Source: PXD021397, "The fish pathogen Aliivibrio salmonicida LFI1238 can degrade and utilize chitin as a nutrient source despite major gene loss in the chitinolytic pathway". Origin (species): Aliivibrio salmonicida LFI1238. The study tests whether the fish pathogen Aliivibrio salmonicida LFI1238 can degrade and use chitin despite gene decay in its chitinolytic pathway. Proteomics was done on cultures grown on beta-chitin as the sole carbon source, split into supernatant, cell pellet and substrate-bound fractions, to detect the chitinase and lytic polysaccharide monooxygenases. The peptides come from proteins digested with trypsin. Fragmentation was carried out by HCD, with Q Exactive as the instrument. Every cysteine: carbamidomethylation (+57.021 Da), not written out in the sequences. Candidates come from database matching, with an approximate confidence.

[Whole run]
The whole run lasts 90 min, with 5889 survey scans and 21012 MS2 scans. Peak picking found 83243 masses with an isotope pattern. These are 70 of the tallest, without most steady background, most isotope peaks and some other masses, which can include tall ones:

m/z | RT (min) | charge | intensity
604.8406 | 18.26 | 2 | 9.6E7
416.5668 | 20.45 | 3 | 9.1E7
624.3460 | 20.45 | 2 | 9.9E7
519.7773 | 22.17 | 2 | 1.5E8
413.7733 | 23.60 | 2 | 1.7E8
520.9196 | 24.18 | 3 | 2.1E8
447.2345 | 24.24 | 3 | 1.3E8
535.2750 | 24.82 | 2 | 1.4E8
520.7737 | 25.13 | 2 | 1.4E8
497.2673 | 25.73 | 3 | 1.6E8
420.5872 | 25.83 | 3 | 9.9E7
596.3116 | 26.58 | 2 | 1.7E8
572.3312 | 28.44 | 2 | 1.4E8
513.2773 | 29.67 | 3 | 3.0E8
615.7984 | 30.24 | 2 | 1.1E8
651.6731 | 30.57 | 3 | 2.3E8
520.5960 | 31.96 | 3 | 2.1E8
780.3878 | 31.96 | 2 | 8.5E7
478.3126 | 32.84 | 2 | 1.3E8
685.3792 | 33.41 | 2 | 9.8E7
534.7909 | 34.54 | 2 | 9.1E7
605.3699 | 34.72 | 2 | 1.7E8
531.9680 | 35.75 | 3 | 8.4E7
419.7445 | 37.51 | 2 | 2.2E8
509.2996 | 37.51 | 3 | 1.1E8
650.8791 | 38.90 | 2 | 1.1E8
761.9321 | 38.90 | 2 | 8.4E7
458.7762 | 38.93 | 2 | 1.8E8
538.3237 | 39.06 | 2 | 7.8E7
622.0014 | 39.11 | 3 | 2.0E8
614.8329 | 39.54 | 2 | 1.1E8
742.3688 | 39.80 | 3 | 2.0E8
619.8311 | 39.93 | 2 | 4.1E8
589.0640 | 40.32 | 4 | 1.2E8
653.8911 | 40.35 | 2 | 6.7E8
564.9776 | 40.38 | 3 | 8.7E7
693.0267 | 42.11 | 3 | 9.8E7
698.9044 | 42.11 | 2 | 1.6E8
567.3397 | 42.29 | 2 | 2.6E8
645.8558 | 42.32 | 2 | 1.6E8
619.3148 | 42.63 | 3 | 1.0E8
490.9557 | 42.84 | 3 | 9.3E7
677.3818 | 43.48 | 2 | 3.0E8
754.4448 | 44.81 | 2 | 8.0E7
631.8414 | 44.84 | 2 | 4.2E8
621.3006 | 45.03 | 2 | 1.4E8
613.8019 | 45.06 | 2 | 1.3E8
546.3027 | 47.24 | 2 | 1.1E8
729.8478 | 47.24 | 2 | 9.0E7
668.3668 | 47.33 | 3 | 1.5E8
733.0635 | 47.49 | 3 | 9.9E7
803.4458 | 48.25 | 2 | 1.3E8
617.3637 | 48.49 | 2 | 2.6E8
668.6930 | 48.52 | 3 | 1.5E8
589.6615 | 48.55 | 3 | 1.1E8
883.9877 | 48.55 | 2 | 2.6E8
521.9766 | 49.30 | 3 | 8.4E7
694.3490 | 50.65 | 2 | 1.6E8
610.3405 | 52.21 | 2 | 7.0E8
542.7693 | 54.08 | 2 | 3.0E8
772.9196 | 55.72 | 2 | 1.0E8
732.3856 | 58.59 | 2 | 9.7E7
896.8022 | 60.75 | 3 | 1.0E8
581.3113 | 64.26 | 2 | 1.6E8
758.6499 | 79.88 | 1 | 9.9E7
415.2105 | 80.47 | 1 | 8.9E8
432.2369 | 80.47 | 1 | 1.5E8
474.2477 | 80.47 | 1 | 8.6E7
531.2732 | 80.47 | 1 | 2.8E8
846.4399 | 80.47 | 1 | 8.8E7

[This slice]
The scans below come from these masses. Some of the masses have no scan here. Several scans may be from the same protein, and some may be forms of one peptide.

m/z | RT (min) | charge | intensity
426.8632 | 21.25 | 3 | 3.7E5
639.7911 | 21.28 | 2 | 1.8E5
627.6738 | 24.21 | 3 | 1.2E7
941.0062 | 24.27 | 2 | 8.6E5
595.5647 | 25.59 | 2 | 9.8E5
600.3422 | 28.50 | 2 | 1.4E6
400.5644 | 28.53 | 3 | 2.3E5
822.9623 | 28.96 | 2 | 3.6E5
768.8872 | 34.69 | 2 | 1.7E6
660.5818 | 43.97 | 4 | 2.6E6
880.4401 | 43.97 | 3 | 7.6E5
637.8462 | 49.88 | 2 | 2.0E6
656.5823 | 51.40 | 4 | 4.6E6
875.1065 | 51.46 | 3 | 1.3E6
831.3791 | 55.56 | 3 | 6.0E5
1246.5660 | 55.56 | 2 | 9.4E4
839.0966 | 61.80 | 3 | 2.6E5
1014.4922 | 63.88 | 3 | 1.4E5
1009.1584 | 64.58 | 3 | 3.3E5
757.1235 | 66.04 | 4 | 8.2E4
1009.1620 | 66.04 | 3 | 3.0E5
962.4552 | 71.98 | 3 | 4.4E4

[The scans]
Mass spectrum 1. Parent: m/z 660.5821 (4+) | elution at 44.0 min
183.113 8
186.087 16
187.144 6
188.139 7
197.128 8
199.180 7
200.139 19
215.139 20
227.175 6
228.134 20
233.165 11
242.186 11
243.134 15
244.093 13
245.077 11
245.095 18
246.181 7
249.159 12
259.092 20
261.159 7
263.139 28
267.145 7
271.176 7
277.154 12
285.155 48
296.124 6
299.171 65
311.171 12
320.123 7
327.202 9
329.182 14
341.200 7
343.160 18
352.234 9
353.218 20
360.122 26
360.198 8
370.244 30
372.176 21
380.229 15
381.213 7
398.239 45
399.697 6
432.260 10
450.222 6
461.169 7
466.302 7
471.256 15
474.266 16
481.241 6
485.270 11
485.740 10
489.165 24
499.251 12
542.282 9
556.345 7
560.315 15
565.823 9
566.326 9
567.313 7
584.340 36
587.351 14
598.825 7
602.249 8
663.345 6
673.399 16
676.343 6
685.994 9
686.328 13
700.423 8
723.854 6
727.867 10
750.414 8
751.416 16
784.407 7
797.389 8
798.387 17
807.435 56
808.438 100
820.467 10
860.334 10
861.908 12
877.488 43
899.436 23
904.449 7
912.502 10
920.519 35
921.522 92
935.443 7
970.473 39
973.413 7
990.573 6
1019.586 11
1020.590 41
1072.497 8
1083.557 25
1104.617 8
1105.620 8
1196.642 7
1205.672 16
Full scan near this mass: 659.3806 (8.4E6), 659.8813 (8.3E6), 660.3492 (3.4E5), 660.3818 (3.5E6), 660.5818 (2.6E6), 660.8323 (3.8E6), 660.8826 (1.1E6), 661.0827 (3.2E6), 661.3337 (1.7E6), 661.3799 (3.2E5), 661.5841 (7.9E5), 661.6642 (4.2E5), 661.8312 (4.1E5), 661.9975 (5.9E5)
Best candidate: LKQDVPM[Oxidation]DEIEEIIATHNDWVK
Assignment confidence: firm, 99%
From: Aspartate-semialdehyde dehydrogenase (asd, B6EIH6)
Marked peaks: 242.19 (b2), 246.18 (y2), 341.20 (b6++), 343.16 (internal QDV), 352.23 (b3-H2O), 353.22 (b3-NH3), 360.12 (internal PM[Oxidation]D), 370.24 (b3), 372.18 (internal EIE), 399.70 (y6++), 432.26 (y3), 450.22 (y7++), 471.26 (internal KQDV), 485.27 (b4), 485.74 (y8++), 489.17 (internal PM[Oxidation]DE), 542.28 (y9++), 556.35 (a5), 566.33 (b5-H2O), 567.31 (b5-NH3), 584.34 (b5), 598.83 (y10++), 602.25 (internal PM[Oxidation]DEI), 663.35 (y11++), 685.99 (y17+++), 686.33 (y17+++ iso1), 727.87 (y12++), 784.41 (y13++), 798.39 (y6), 899.44 (y7), 970.47 (y8), 1072.50 (b9), 1083.56 (y9), 1196.64 (y10)
Likely co-fragmented peptide: LTNLGFLSIGQR/2 at m/z 659.88, with 215.14 (b2), 329.18 (b3), 360.20 (y3), 560.32 (y5), 673.40 (y6), 820.47 (y7), 877.49 (y8), 990.57 (y9), 1104.62 (y10)

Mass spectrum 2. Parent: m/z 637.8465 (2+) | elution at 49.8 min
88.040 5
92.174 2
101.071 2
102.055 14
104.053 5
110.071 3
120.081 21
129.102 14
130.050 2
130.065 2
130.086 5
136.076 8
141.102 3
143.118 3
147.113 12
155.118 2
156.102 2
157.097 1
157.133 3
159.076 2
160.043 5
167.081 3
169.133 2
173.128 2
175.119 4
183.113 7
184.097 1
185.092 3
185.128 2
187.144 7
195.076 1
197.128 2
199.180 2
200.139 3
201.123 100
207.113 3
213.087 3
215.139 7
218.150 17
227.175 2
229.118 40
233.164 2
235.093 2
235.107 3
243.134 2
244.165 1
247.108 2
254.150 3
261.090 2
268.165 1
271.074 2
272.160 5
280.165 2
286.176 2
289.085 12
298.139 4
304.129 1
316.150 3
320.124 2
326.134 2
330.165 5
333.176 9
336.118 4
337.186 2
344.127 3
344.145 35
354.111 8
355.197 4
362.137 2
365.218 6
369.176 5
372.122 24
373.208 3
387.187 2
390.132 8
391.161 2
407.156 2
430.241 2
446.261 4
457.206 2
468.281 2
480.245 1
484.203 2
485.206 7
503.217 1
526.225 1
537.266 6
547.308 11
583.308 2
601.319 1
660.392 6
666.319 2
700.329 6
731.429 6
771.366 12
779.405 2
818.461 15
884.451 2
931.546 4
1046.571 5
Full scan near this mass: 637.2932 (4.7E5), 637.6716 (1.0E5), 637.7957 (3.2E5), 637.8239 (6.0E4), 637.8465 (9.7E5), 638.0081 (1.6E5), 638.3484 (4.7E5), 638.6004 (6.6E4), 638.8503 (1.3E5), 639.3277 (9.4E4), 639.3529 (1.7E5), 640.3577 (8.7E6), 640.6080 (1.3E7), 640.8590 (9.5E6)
Best candidate: DLDLSAITLDAK
Assignment confidence: firm, 99%
From: Exported nuclease (VSAL_I1364, B6EKG4)
Marked peaks: 88.04 (a1), 129.10 (y1-H2O), 130.09 (y1-NH3), 147.11 (y1), 157.13 (internal AI-CO), 159.08 (internal SA), 185.13 (internal AI), 187.14 (internal IT-CO), 197.13 (internal IT-H2O), 200.14 (y2-H2O), 201.12 (a2), 215.14 (internal IT), 218.15 (y2), 229.12 (b2), 254.15 (internal LSA-H2O), 268.17 (internal AIT-H2O), 272.16 (internal LSA), 286.18 (internal AIT), 316.15 (a3), 326.13 (b3-H2O), 330.17 (internal TLD), 333.18 (y3), 344.15 (b3), 373.21 (internal SAIT), 387.19 (internal DLSA), 446.26 (y4), 547.31 (y5), 660.39 (y6), 731.43 (y7), 818.46 (y8), 931.55 (y9), 1046.57 (y10)

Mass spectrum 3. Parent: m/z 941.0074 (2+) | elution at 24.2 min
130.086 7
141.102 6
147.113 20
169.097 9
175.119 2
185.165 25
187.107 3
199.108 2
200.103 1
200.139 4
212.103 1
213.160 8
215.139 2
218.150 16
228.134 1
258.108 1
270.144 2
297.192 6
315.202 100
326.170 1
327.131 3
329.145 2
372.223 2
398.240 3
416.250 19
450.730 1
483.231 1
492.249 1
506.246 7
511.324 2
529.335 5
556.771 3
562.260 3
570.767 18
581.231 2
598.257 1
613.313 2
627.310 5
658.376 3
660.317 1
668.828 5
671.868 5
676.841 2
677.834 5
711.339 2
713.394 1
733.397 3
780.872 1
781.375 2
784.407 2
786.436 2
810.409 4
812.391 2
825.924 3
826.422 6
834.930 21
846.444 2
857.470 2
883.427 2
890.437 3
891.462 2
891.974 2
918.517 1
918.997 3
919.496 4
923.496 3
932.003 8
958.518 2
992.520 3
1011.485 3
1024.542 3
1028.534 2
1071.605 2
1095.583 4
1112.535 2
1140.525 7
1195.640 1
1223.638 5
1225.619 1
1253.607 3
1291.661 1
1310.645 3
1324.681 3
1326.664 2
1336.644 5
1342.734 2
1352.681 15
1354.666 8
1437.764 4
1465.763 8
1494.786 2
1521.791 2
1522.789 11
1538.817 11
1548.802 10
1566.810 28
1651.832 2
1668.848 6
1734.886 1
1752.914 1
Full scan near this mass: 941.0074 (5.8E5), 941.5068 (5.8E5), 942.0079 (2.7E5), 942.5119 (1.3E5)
Best candidate: VIPNDRDITAQELTPAK
Assignment confidence: firm, 99%
From: Aspartate-semialdehyde dehydrogenase (asd, B6EIH6)
Marked peaks: 130.09 (y1-NH3), 141.10 (internal PA-CO), 147.11 (y1), 169.10 (internal PA), 185.17 (a2), 199.11 (internal TP), 200.10 (internal AQ), 200.14 (y2-H2O), 212.10 (internal PN), 213.16 (b2), 215.14 (internal IT), 218.15 (y2), 258.11 (internal QE), 270.14 (internal TPA), 297.19 (y3-H2O), 315.20 (y3), 327.13 (internal PND), 329.15 (internal AQE), 398.24 (y4-H2O), 416.25 (y4), 483.23 (internal PNDR), 511.32 (y5-H2O), 529.34 (y5), 598.26 (internal PNDRD), 658.38 (y6), 671.87 (y12++), 676.84 (b12++), 711.34 (internal PNDRDI), 786.44 (y7), 810.41 (b7), 825.92 (y15-H2O++), 826.42 (y15-NH3++), 834.93 (y15++), 857.47 (y8), 923.50 (b8), 932.00 (precursor-H2O++), 958.52 (y9), 1024.54 (b9), 1071.61 (y10), 1095.58 (b10), 1195.64 (a11), 1223.64 (b11), 1324.68 (a12), 1342.73 (y12), 1352.68 (b12), 1437.76 (a13), 1465.76 (b13), 1538.82 (a14), 1548.80 (b14-H2O), 1566.81 (b14), 1651.83 (y15-NH3), 1668.85 (y15), 1734.89 (b16)

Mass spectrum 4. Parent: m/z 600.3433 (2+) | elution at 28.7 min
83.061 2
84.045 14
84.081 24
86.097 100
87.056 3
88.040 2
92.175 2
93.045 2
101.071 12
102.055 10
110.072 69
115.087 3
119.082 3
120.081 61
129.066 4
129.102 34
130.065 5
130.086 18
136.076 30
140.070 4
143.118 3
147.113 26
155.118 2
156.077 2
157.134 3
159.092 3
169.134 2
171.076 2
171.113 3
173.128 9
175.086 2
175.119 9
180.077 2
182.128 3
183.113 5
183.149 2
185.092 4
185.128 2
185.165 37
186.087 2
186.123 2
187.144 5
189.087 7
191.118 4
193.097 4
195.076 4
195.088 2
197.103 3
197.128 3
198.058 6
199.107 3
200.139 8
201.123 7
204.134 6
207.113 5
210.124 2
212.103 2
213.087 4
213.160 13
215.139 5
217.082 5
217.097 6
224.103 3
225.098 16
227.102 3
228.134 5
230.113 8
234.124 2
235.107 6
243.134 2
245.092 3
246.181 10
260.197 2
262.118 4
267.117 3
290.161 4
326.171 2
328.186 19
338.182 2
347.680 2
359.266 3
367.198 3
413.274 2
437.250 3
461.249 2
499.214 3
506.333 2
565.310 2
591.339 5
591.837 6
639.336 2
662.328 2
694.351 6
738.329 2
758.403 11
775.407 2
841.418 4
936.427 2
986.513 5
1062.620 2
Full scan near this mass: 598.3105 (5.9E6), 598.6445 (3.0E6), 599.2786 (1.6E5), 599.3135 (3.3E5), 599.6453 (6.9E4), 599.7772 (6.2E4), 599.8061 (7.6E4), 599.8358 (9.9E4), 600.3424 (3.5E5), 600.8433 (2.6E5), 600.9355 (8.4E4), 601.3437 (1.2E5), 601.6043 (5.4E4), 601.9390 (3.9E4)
Best candidate: HSLVQEFIVK
Assignment confidence: firm, 99%
From: Exported nuclease (VSAL_I1364, B6EKG4)
Marked peaks: 84.05 (imm E-H2O), 84.08 (imm K-NH3), 86.10 (imm L/I), 101.07 (imm Q), 102.06 (imm E), 110.07 (imm H), 120.08 (imm F), 129.10 (y1-H2O), 130.09 (y1-NH3), 147.11 (y1), 173.13 (internal SL-CO), 183.11 (internal SL-H2O), 185.17 (internal LV-CO), 197.10 (a2), 200.14 (internal VQ-CO), 201.12 (internal SL), 213.16 (internal LV), 225.10 (b2), 228.13 (internal VQ), 246.18 (y2), 338.18 (b3), 347.68 (b6++), 359.27 (y3), 437.25 (b4), 506.33 (y4), 565.31 (b5), 591.34 (precursor-H2O++), 591.84 (precursor-H2O++ iso1), 694.35 (b6), 841.42 (b7), 1062.62 (y9)

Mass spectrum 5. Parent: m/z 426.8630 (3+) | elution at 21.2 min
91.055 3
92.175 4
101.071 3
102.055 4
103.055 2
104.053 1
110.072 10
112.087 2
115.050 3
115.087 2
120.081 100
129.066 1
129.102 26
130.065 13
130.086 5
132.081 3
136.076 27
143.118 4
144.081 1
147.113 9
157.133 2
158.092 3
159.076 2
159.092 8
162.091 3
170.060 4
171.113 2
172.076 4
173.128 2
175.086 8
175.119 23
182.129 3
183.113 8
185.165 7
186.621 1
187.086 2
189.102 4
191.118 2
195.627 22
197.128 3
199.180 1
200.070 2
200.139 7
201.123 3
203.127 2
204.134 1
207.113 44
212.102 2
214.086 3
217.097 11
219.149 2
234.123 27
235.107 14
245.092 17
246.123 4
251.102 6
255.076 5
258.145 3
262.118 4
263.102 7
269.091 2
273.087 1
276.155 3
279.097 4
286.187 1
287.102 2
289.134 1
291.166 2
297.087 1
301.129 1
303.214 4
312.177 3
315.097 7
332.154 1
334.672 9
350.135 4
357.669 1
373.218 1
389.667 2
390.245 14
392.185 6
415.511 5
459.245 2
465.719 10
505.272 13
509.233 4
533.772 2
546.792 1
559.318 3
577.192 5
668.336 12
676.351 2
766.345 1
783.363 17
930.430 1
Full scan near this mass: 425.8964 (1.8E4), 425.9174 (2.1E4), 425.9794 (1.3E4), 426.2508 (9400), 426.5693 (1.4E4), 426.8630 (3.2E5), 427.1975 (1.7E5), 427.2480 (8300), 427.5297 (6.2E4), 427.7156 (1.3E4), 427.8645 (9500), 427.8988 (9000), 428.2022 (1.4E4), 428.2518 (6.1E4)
Best candidate: NFSFDYDSKR
Assignment confidence: firm, 99%
From: Exported nuclease (VSAL_I1364, B6EKG4)
Marked peaks: 112.09 (imm R-NH3), 120.08 (imm F), 136.08 (imm Y), 158.09 (y1-NH3), 175.12 (y1), 186.62 (y3-H2O++), 195.63 (y3++), 207.11 (internal FS-CO), 217.10 (internal FS-H2O), 234.12 (a2), 235.11 (internal FS), 245.09 (b2-NH3), 251.10 (internal DY-CO), 262.12 (b2), 263.10 (internal FD), 279.10 (internal DY), 286.19 (y2-NH3), 303.21 (y2), 334.67 (y5++), 350.14 (internal SFD), 373.22 (y3-NH3), 390.25 (y3), 392.19 (y6++), 465.72 (y7++), 505.27 (y4), 509.23 (y8++), 668.34 (y5), 783.36 (y6), 930.43 (y7)

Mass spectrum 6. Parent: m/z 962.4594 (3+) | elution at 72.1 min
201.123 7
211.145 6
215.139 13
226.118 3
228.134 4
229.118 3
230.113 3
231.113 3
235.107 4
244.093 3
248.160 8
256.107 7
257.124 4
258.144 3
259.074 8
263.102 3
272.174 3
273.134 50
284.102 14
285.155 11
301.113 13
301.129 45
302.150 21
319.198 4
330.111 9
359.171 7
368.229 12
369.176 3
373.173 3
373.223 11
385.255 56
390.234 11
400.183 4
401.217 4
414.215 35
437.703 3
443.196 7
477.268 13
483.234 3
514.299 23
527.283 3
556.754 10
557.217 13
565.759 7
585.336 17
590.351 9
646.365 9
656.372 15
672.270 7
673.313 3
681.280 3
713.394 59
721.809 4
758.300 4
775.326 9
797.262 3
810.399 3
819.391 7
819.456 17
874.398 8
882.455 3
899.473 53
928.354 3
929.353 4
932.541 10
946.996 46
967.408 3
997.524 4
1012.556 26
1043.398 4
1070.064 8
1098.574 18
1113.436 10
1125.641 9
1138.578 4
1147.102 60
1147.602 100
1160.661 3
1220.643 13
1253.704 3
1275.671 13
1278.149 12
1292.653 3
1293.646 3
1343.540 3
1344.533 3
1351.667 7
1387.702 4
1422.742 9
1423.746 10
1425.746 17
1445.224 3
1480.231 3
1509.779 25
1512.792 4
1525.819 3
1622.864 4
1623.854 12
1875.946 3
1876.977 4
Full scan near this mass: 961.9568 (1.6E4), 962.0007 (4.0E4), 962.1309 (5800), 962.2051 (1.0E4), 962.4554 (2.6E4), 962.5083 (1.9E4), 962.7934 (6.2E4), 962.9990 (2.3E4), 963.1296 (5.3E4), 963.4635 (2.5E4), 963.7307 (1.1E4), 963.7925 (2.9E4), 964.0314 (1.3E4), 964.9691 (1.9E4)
Best candidate: M[Oxidation]SM[Oxidation]GNDFLNAFTVGDQLLWGAAEPLR
Assignment confidence: good, 90%
From: Aspartate-semialdehyde dehydrogenase (asd, B6EIH6)
Marked peaks: 258.14 (internal TVG), 301.11 (internal GDQ), 368.23 (y3-NH3), 369.18 (internal AAEP), 373.17 (internal TVGD), 385.26 (y3), 400.18 (internal VGDQ), 514.30 (y4), 585.34 (y5), 656.37 (y6), 713.39 (y7), 797.26 (b7-H2O), 882.46 (y8-NH3), 899.47 (y8), 928.35 (b8), 1012.56 (y9), 1113.44 (b10), 1125.64 (y10), 1253.70 (y11), 1343.54 (b12-H2O), 1344.53 (b12-NH3), 1425.75 (y13)

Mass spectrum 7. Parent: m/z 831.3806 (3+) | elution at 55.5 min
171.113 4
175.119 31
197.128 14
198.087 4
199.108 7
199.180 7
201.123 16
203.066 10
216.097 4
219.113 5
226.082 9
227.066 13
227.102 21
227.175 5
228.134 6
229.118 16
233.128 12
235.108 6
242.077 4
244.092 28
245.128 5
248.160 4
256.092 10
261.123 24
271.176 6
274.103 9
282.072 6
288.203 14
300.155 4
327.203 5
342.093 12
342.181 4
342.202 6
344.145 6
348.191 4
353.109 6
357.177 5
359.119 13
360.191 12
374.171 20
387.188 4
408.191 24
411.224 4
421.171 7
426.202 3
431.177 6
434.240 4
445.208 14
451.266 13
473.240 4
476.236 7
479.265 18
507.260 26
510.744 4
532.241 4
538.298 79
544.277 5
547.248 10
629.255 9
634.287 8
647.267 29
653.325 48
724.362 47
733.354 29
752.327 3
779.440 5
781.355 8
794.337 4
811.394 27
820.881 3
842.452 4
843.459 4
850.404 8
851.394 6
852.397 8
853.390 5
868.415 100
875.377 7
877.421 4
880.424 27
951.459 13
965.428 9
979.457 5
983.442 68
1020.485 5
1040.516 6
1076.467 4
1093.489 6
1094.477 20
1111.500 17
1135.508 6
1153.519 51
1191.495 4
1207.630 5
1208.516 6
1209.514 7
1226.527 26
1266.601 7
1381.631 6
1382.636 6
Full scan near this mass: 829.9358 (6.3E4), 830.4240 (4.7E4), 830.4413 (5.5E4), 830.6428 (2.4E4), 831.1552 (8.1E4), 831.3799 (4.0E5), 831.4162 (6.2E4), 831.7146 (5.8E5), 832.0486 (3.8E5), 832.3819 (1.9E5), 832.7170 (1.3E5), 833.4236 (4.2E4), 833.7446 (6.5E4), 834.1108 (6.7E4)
Best candidate: VPYFPEFASDIDQDGSADSYLR
Assignment confidence: firm, 99%
From: Exported nuclease (VSAL_I1364, B6EKG4)
Marked peaks: 175.12 (y1), 197.13 (b2), 198.09 (internal GSA-H2O), 199.11 (internal PE-CO), 201.12 (internal DI-CO), 203.07 (internal SD), 216.10 (internal GSA), 219.11 (internal FA), 227.10 (internal PE), 229.12 (internal DI), 233.13 (internal PY-CO), 244.09 (internal DQ), 245.13 (internal FP), 256.09 (internal ASD-H2O), 261.12 (internal PY), 271.18 (y2-NH3), 274.10 (internal ASD), 288.20 (y2), 342.18 (b3-H2O), 344.15 (internal DID), 357.18 (internal IDQ), 359.12 (internal DQD), 360.19 (b3), 374.17 (internal FPE), 387.19 (internal ASDI), 408.19 (internal PYF), 421.17 (internal FASD), 426.20 (y8-NH3++), 431.18 (internal SDID), 434.24 (y3-NH3), 445.21 (internal PEFA), 451.27 (y3), 479.27 (a4), 507.26 (b4), 532.24 (internal PEFAS), 538.30 (y4), 547.25 (y10-H2O++), 634.29 (internal PYFPE), 647.27 (internal PEFASD), 653.33 (y5), 724.36 (y6), 733.35 (b6), 781.36 (internal PYFPEF), 811.39 (y7), 850.40 (y8-H2O), 851.39 (y8-NH3), 868.42 (y8), 880.42 (b7), 951.46 (b8), 965.43 (y9-H2O), 983.44 (y9), 1020.49 (b9-H2O), 1093.49 (y10-H2O), 1094.48 (y10-NH3), 1111.50 (y10), 1135.51 (b10-H2O), 1153.52 (b10), 1208.52 (y11-H2O), 1209.51 (y11-H2O iso1), 1226.53 (y11), 1266.60 (b11), 1381.63 (b12), 1382.64 (b12 iso1)

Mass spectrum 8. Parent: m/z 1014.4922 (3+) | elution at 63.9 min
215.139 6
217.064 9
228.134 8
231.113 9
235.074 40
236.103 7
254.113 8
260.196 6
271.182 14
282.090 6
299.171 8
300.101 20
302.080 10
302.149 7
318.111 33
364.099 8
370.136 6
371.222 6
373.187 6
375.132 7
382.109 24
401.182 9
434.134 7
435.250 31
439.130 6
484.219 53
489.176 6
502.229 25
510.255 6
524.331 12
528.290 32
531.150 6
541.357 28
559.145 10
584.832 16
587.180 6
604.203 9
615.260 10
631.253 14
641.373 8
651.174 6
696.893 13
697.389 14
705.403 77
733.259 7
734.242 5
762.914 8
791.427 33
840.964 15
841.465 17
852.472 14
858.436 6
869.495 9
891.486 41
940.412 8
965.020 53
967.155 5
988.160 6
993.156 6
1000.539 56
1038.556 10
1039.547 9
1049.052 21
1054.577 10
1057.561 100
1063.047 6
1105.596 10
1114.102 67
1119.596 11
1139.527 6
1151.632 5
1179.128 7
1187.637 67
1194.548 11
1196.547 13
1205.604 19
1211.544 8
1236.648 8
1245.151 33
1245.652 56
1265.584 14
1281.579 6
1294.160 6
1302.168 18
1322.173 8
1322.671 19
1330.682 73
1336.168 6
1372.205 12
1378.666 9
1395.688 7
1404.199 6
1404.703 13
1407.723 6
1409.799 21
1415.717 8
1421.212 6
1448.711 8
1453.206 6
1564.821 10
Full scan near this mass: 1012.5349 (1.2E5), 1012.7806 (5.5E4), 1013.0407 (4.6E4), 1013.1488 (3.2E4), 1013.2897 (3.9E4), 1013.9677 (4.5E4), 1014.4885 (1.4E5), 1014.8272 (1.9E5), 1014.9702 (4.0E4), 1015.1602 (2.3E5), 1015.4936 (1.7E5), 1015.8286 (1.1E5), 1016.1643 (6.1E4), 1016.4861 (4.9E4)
Against scan 6, this peptide measures about 156.10 Da heavier. Shifted by that mass: scan 6's y3 to 541.36 (y4 here), y7 to 869.50 (y8 here), y11 to 1409.80 (y12 here).
Best candidate: M[Oxidation]SM[Oxidation]GNDFLNAFTVGDQLLWGAAEPLRR
Assignment confidence: firm, 98%
From: Aspartate-semialdehyde dehydrogenase (asd, B6EIH6)
Marked peaks: 217.06 (b2-H2O), 228.13 (internal LN), 235.07 (b2), 271.18 (y4++), 299.17 (internal LNA), 318.11 (b3-CH4SO), 364.10 (b3-H2O), 371.22 (y6++), 375.13 (b4-CH4SO), 382.11 (b3), 434.13 (internal M[Oxidation]GND), 435.25 (y8++), 439.13 (b4), 489.18 (b5-CH4SO), 524.33 (y4-NH3), 528.29 (y9++), 541.36 (y4), 584.83 (y10++), 604.20 (b6-CH4SO), 641.37 (y11++), 651.17 (b6-NH3), 696.89 (y12-NH3++), 697.39 (y12-NH3++ iso1), 705.40 (y12++), 762.91 (y13++), 791.43 (y14++), 840.96 (y15++), 841.47 (y15++ iso1), 852.47 (y8-NH3), 869.50 (y8), 891.49 (y16++), 965.02 (y17++), 993.16 (precursor-CH4SO+++), 1000.54 (y18++), 1038.56 (y9-NH3), 1049.05 (y19-NH3++), 1057.56 (y19++), 1105.60 (y20-NH3++), 1114.10 (y20++), 1151.63 (y10-NH3), 1179.13 (y21-NH3++), 1187.64 (y21++), 1245.15 (y22++), 1245.65 (y22++ iso1), 1302.17 (y23++), 1322.17 (y24-NH3++), 1322.67 (y24-NH3++ iso1), 1330.68 (y24++), 1372.21 (y25-CH4SO++), 1395.69 (y25-NH3++), 1404.20 (y25++), 1404.70 (y25++ iso1), 1409.80 (y12), 1564.82 (y14-NH3)

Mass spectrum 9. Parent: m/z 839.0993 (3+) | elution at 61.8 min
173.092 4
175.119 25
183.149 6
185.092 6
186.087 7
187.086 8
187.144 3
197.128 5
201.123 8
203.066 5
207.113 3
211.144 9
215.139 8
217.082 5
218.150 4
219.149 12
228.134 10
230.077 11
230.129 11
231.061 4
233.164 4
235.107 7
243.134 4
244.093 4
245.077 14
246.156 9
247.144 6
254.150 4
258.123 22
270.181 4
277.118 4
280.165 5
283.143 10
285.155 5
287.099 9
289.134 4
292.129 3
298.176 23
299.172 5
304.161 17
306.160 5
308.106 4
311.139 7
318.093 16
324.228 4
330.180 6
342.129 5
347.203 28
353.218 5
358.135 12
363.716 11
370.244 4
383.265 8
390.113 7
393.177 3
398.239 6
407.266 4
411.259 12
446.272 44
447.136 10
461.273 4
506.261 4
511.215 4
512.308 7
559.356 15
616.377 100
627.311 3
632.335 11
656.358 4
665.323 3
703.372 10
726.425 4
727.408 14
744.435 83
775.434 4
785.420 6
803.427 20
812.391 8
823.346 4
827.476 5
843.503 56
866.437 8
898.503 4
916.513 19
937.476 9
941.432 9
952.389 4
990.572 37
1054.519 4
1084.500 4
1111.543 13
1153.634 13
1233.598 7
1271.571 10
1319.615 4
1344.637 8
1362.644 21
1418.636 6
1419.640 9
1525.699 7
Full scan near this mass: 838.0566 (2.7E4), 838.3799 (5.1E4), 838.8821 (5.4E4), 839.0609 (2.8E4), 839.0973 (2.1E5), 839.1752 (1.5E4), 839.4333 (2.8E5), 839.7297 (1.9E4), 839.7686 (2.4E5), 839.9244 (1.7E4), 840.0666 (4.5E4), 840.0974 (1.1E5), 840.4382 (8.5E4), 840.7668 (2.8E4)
Best candidate: SPLITSGFISDDEYFVQGIVTAR
Assignment confidence: firm, 99%
From: Exported nuclease (VSAL_I1364, B6EKG4)
Marked peaks: 173.09 (internal TA), 175.12 (y1), 183.15 (internal PL-CO), 185.09 (b2), 186.09 (internal QG), 187.14 (internal IT-CO), 197.13 (internal IT-H2O), 201.12 (internal IS), 203.07 (internal SD), 211.14 (internal PL), 215.14 (internal IT), 217.08 (internal DE-CO), 219.15 (internal FV-CO), 228.13 (internal VQ), 231.06 (internal DD), 245.08 (internal DE), 246.16 (y2), 247.14 (internal FV), 270.18 (a3), 280.17 (b3-H2O), 283.14 (internal YF-CO), 285.16 (internal VQG), 292.13 (internal SGF), 298.18 (b3), 299.17 (internal QGI), 311.14 (internal YF), 318.09 (internal SDD), 324.23 (internal PLI), 330.18 (y3-NH3), 347.20 (y3), 363.72 (y7-H2O++), 383.27 (a4), 393.18 (internal TSGF), 398.24 (internal VQGI), 411.26 (b4), 446.27 (y4), 447.14 (internal SDDE), 512.31 (b5), 559.36 (y5), 616.38 (y6), 656.36 (b7), 726.43 (y7-H2O), 727.41 (y7-NH3), 744.44 (y7), 775.43 (a8), 785.42 (b8-H2O), 803.43 (b8), 843.50 (y8), 898.50 (b9-H2O), 916.51 (b9), 990.57 (y9), 1153.63 (y10), 1233.60 (b12), 1344.64 (b13-H2O), 1362.64 (b13), 1525.70 (b14)
Likely co-fragmented peptide: NDGALGVITDFTDIM[Oxidation]AYAGNTAAAK/3 at m/z 839.40, with 218.15 (y2), 230.08 (b2), 287.10 (b3), 358.14 (b4), 461.27 (y5), 627.31 (b7), 632.34 (y7), 703.37 (y8), 866.44 (y9), 937.48 (y10), 1319.62 (b13)

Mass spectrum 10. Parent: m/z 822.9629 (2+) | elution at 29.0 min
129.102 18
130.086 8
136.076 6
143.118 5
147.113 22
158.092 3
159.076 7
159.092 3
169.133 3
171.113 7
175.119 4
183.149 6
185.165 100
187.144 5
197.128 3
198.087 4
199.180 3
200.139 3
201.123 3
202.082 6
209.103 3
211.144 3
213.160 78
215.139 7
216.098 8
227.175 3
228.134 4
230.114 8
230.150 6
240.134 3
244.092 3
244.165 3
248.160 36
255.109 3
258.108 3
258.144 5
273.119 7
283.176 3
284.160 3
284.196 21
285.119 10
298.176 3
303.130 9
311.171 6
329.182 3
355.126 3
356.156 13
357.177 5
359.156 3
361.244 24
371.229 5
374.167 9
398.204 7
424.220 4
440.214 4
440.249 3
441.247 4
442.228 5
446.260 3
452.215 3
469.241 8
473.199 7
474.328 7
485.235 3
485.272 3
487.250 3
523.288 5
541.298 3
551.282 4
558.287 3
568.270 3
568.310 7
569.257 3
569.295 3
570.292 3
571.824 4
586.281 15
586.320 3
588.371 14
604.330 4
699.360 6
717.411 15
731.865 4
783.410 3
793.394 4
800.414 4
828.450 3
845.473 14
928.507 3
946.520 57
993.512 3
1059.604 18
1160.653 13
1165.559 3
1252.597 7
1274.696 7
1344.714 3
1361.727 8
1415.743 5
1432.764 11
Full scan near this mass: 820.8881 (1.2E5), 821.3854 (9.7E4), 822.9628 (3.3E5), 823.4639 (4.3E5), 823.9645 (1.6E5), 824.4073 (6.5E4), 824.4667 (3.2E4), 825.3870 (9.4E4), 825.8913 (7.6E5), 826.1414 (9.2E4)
Best candidate: LVASNTITQENIITK
Assignment confidence: firm, 99%
From: Exported nuclease (VSAL_I1364, B6EKG4)
Marked peaks: 129.10 (y1-H2O), 130.09 (y1-NH3), 143.12 (internal VA-CO), 147.11 (y1), 159.08 (internal AS), 171.11 (internal VA), 185.17 (a2), 187.14 (internal TI-CO), 197.13 (internal TI-H2O), 198.09 (internal NT-H2O), 199.18 (internal II-CO), 200.14 (internal NI-CO), 202.08 (internal SN), 213.16 (b2), 215.14 (internal TI), 216.10 (internal NT), 227.18 (internal II), 228.13 (internal NI), 230.11 (internal TQ), 230.15 (y2-H2O), 240.13 (internal VAS-H2O), 244.09 (internal EN), 248.16 (y2), 255.11 (internal ASN-H2O), 258.11 (internal QE), 258.14 (internal VAS), 273.12 (internal ASN), 284.20 (b3), 285.12 (internal SNT-H2O), 303.13 (internal SNT), 311.17 (internal NTI-H2O), 329.18 (internal NTI), 357.18 (internal ENI), 359.16 (internal TQE), 361.24 (y3), 371.23 (b4), 374.17 (internal ASNT), 473.20 (internal TQEN), 474.33 (y4), 485.24 (internal QENI), 485.27 (b5), 568.31 (b6-H2O), 569.30 (b6-NH3), 571.82 (y10-H2O++), 586.32 (b6), 588.37 (y5), 717.41 (y6), 828.45 (y7-NH3), 845.47 (y7), 928.51 (b9), 946.52 (y8), 1059.60 (y9), 1160.65 (y10), 1274.70 (y11), 1361.73 (y12), 1415.74 (y13-NH3), 1432.76 (y13)

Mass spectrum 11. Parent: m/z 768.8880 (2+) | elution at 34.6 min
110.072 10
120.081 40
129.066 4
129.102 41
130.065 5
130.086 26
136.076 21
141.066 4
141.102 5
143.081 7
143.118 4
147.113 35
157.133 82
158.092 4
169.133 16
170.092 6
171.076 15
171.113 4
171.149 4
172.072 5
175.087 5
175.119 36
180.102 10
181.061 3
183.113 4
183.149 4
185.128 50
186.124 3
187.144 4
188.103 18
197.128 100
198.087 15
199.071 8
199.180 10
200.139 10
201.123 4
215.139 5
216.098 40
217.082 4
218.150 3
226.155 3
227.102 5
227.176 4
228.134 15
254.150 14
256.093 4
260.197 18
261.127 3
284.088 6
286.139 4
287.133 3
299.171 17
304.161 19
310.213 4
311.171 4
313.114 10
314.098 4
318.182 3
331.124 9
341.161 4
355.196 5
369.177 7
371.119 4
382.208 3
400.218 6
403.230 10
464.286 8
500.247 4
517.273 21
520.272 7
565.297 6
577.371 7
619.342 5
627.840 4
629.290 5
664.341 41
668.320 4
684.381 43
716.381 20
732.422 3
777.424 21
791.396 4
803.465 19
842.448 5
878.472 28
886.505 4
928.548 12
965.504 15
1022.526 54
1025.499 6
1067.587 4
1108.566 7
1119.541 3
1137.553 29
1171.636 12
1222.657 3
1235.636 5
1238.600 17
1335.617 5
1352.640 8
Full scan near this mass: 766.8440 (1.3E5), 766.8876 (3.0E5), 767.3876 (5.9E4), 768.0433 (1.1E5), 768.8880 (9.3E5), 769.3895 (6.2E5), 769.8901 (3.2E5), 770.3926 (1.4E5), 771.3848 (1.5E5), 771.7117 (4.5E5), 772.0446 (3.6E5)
Best candidate: ALNTDGSTLFNVER
Assignment confidence: firm, 99%
From: Exported nuclease (VSAL_I1364, B6EKG4)
Marked peaks: 120.08 (imm F), 157.13 (a2), 158.09 (y1-NH3), 175.12 (y1), 185.13 (b2), 187.14 (internal TL-CO), 188.10 (internal NT-CO), 197.13 (internal TL-H2O), 198.09 (internal NT-H2O), 199.07 (internal TD-H2O), 200.14 (internal LN-CO), 215.14 (internal TL), 216.10 (internal NT), 217.08 (internal TD), 228.13 (internal LN), 287.13 (y2-NH3), 299.17 (b3), 304.16 (y2), 313.11 (internal NTD-H2O), 331.12 (internal NTD), 382.21 (b4-H2O), 400.22 (b4), 403.23 (y3), 500.25 (y4-NH3), 517.27 (y4), 664.34 (y5), 777.42 (y6), 878.47 (y7), 965.50 (y8), 1022.53 (y9), 1119.54 (y10-H2O), 1137.55 (y10), 1238.60 (y11), 1335.62 (y12-NH3), 1352.64 (y12)

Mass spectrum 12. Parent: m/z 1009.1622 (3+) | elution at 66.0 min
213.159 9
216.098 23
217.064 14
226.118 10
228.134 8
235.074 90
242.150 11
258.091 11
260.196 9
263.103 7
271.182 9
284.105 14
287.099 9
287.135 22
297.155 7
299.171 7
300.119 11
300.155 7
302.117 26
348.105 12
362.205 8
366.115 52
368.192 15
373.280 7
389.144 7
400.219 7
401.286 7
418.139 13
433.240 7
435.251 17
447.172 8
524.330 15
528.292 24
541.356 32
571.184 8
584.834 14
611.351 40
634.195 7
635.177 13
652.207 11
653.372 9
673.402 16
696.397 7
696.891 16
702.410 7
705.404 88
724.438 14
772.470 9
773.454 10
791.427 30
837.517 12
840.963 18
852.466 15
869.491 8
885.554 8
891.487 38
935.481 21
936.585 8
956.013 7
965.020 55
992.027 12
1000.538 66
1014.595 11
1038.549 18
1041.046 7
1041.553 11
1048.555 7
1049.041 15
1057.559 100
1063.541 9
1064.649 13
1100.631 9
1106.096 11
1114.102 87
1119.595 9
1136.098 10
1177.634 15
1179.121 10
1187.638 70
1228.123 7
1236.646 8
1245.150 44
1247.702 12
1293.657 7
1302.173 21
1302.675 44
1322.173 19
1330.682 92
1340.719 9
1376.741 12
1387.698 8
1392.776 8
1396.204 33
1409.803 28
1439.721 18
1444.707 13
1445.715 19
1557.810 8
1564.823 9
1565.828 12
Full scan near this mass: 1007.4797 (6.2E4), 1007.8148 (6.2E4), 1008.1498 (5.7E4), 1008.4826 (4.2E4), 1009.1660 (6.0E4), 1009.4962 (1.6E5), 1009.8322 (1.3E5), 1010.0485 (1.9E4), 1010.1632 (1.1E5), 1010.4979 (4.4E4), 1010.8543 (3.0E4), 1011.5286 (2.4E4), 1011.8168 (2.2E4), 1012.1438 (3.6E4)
Against scan 8, the neutral mass is about 15.99 Da lighter. Shared peaks include that scan's y17++, y18++, y19++, y20++, y21++, y22++, y23++ and y24++. Shifted by that mass, divided by the ion's charge: that scan's b3 to 366.12, y25++ to 1396.20.
Best candidate: M[Oxidation]SMGNDFLNAFTVGDQLLWGAAEPLRR
Assignment confidence: firm, 99%
From: Aspartate-semialdehyde dehydrogenase (asd, B6EIH6)
Marked peaks: 217.06 (b2-H2O), 228.13 (internal LN), 235.07 (b2), 242.15 (internal QL), 263.10 (internal DF), 271.18 (y4++), 287.10 (internal GND), 299.17 (internal LNA), 302.12 (b3-CH4SO), 348.11 (b3-H2O), 366.12 (b3), 418.14 (internal MGND), 435.25 (y8++), 524.33 (y4-NH3), 528.29 (y9++), 541.36 (y4), 584.83 (y10++), 634.20 (b6-H2O), 635.18 (b6-NH3), 652.21 (b6), 653.37 (y5-NH3), 696.40 (y12-H2O++), 696.89 (y12-NH3++), 705.40 (y12++), 791.43 (y14++), 840.96 (y15++), 852.47 (y8-NH3), 869.49 (y8), 891.49 (y16++), 956.01 (y17-H2O++), 965.02 (y17++), 992.03 (y18-NH3++), 1000.54 (y18++), 1038.55 (y9-NH3), 1048.56 (y19-H2O++), 1049.04 (y19-NH3++), 1057.56 (y19++), 1114.10 (y20++), 1179.12 (y21-NH3++), 1187.64 (y21++), 1236.65 (y22-NH3++), 1245.15 (y22++), 1293.66 (y23-NH3++), 1302.17 (y23++), 1302.68 (y23++ iso1), 1322.17 (y24-NH3++), 1330.68 (y24++), 1387.70 (y25-NH3++), 1392.78 (y12-NH3), 1396.20 (y25++), 1409.80 (y12), 1439.72 (y26++), 1564.82 (y14-NH3), 1565.83 (y14-NH3 iso1)

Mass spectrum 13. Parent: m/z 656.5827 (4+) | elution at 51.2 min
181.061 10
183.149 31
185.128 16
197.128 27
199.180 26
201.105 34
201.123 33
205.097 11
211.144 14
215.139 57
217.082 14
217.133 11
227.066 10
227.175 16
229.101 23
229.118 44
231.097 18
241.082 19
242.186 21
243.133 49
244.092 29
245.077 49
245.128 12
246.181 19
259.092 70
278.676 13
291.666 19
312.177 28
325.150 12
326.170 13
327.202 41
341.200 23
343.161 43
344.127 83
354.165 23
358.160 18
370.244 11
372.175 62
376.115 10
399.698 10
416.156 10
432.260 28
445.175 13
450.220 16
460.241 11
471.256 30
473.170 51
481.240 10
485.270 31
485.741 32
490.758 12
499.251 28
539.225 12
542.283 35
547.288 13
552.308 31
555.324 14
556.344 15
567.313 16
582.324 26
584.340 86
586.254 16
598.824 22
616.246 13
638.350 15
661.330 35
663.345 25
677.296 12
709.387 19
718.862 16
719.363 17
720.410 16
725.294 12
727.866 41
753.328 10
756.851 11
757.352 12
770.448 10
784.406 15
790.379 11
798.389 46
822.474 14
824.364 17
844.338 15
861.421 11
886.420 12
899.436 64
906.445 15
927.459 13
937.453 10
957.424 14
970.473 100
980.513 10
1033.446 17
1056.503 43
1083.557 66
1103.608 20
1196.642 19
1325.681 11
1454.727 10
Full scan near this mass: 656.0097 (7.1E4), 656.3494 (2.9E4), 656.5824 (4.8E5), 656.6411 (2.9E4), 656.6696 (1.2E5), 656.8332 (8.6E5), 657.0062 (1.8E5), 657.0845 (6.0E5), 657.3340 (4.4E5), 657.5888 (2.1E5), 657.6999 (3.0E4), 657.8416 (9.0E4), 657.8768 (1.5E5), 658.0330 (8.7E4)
Relative to scan 1, the neutral mass is about 16.00 Da lighter. The peaks in common include that scan's y8++, y9, y9++, y10, y10++, y11++, y12++ and y13++. Moved by the same mass: scan 1's b9 to 1056.50.
Best candidate: LKQDVPMDEIEEIIATHNDWVK
Assignment confidence: firm, 99%
From: Aspartate-semialdehyde dehydrogenase (asd, B6EIH6)
Marked peaks: 242.19 (b2), 246.18 (y2), 341.20 (b6++), 343.16 (internal QDV), 344.13 (internal PMD), 354.17 (internal EIE-H2O), 358.16 (internal DEI), 370.24 (b3), 372.18 (internal EIE), 376.12 (internal MDE), 399.70 (y6++), 416.16 (internal NDW), 432.26 (y3), 450.22 (y7++), 471.26 (internal KQDV), 473.17 (internal PMDE), 485.27 (b4), 485.74 (y8++), 542.28 (y9++), 547.29 (y4), 556.34 (a5), 567.31 (b5-NH3), 584.34 (b5), 586.25 (internal PMDEI), 598.82 (y10++), 661.33 (y5), 663.35 (y11++), 718.86 (y12-H2O++), 719.36 (y12-H2O++ iso1), 727.87 (y12++), 784.41 (y13++), 798.39 (y6), 899.44 (y7), 906.45 (y15++), 927.46 (b8), 970.47 (y8), 1056.50 (b9), 1083.56 (y9), 1196.64 (y10), 1325.68 (y11), 1454.73 (y12)

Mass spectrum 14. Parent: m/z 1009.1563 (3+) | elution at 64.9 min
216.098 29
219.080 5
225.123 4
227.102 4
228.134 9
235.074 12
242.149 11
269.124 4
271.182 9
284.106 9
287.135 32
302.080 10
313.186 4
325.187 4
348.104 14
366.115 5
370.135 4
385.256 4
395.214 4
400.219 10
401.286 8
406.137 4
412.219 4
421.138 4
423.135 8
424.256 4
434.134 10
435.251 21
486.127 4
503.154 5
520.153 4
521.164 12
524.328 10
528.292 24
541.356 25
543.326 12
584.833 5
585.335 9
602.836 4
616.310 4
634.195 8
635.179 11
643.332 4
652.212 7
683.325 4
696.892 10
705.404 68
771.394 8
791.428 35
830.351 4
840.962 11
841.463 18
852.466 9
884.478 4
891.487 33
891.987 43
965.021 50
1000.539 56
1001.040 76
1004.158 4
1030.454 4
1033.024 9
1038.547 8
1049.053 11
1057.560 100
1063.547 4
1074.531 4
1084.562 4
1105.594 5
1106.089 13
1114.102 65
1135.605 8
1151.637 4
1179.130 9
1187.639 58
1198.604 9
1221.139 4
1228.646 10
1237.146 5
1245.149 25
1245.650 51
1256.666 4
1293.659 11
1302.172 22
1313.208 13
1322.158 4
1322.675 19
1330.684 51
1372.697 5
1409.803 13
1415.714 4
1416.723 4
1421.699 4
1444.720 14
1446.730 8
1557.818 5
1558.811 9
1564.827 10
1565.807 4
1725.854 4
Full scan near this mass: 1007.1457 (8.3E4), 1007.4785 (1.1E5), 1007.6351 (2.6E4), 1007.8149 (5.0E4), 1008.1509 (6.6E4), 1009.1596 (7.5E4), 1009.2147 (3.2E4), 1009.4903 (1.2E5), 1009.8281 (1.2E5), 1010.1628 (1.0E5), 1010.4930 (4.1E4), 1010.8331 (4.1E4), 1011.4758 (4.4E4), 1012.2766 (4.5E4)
The same precursor as scan 12. A modification may sit on another residue here, which would move the fragments between the two sites. Recurring here: scan 12's y17++, y18++, y19++, y20++, y21++, y22++, y23++ and y24++.
Best candidate: MSM[Oxidation]GNDFLNAFTVGDQLLWGAAEPLRR
Assignment confidence: fair, 65%
Other candidates: M[Oxidation]SMGNDFLNAFTVGDQLLWGAAEPLRR (speculative, 30%)
From: Aspartate-semialdehyde dehydrogenase (asd, B6EIH6)
Marked peaks (top candidate): 219.08 (b2), 227.10 (internal EP), 228.13 (internal LN), 235.07 (internal SM[Oxidation]), 242.15 (internal QL), 271.18 (y4++), 348.10 (b3-H2O), 366.12 (b3), 406.14 (internal SM[Oxidation]GN), 423.14 (b4), 434.13 (internal M[Oxidation]GND), 435.25 (y8++), 520.15 (b5-NH3), 524.33 (y4-NH3), 528.29 (y9++), 541.36 (y4), 584.83 (y10++), 634.20 (b6-H2O), 635.18 (b6-NH3), 652.21 (b6), 696.89 (y12-NH3++), 705.40 (y12++), 791.43 (y14++), 840.96 (y15++), 841.46 (y15++ iso1), 852.47 (y8-NH3), 891.49 (y16++), 891.99 (y16++ iso1), 965.02 (y17++), 1000.54 (y18++), 1001.04 (y18++ iso1), 1038.55 (y9-NH3), 1049.05 (y19-NH3++), 1057.56 (y19++), 1105.59 (y20-NH3++), 1114.10 (y20++), 1151.64 (y10-NH3), 1179.13 (y21-NH3++), 1187.64 (y21++), 1245.15 (y22++), 1245.65 (y22++ iso1), 1293.66 (y23-NH3++), 1302.17 (y23++), 1322.16 (y24-NH3++), 1330.68 (y24++), 1409.80 (y12), 1564.83 (y14-NH3)

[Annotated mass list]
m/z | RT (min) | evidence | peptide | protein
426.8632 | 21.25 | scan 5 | NFSFDYDSKR | Exported nuclease (B6EKG4)
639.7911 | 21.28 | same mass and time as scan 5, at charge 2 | NFSFDYDSKR | Exported nuclease (B6EKG4)
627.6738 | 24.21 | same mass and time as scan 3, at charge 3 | VIPNDRDITAQELTPAK | asd
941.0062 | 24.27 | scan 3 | VIPNDRDITAQELTPAK | asd
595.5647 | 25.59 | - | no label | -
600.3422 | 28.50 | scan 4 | HSLVQEFIVK | Exported nuclease (B6EKG4)
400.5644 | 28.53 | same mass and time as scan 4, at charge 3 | HSLVQEFIVK | Exported nuclease (B6EKG4)
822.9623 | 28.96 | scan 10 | LVASNTITQENIITK | Exported nuclease (B6EKG4)
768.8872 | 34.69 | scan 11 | ALNTDGSTLFNVER | Exported nuclease (B6EKG4)
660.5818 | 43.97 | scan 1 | LKQDVPM[Oxidation]DEIEEIIATHNDWVK | asd
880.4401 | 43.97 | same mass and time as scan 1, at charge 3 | LKQDVPM[Oxidation]DEIEEIIATHNDWVK | asd
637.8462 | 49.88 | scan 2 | DLDLSAITLDAK | Exported nuclease (B6EKG4)
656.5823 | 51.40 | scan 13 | LKQDVPMDEIEEIIATHNDWVK | asd
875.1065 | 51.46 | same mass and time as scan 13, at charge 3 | LKQDVPMDEIEEIIATHNDWVK | asd
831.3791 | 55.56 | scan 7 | VPYFPEFASDIDQDGSADSYLR | Exported nuclease (B6EKG4)
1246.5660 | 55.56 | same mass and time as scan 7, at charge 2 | VPYFPEFASDIDQDGSADSYLR | Exported nuclease (B6EKG4)
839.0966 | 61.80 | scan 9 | SPLITSGFISDDEYFVQGIVTAR | Exported nuclease (B6EKG4)
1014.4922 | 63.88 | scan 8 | M[Oxidation]SM[Oxidation]GNDFLNAFTVGDQLLWGAAEPLRR | asd
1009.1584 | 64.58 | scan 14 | MSM[Oxidation]GNDFLNAFTVGDQLLWGAAEPLRR (site uncertain) | asd
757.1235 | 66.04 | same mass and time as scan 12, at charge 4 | M[Oxidation]SMGNDFLNAFTVGDQLLWGAAEPLRR | asd
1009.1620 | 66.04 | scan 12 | M[Oxidation]SMGNDFLNAFTVGDQLLWGAAEPLRR | asd
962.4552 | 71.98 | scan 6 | M[Oxidation]SM[Oxidation]GNDFLNAFTVGDQLLWGAAEPLR | asd

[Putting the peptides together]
- Scans 1, 3, 6, 8, 12, 13 and 14: 4 peptides of Aspartate-semialdehyde dehydrogenase (asd, B6EIH6). These scans cover residues 282-320 and 335-361 of its 371 residues.
- Scans 2, 4, 5, 7, 9, 10 and 11: 7 peptides of Exported nuclease (VSAL_I1364, B6EKG4). These scans cover residues 76-87, 211-233, 345-354, 404-425, 446-474 and 646-655 of its 890 residues.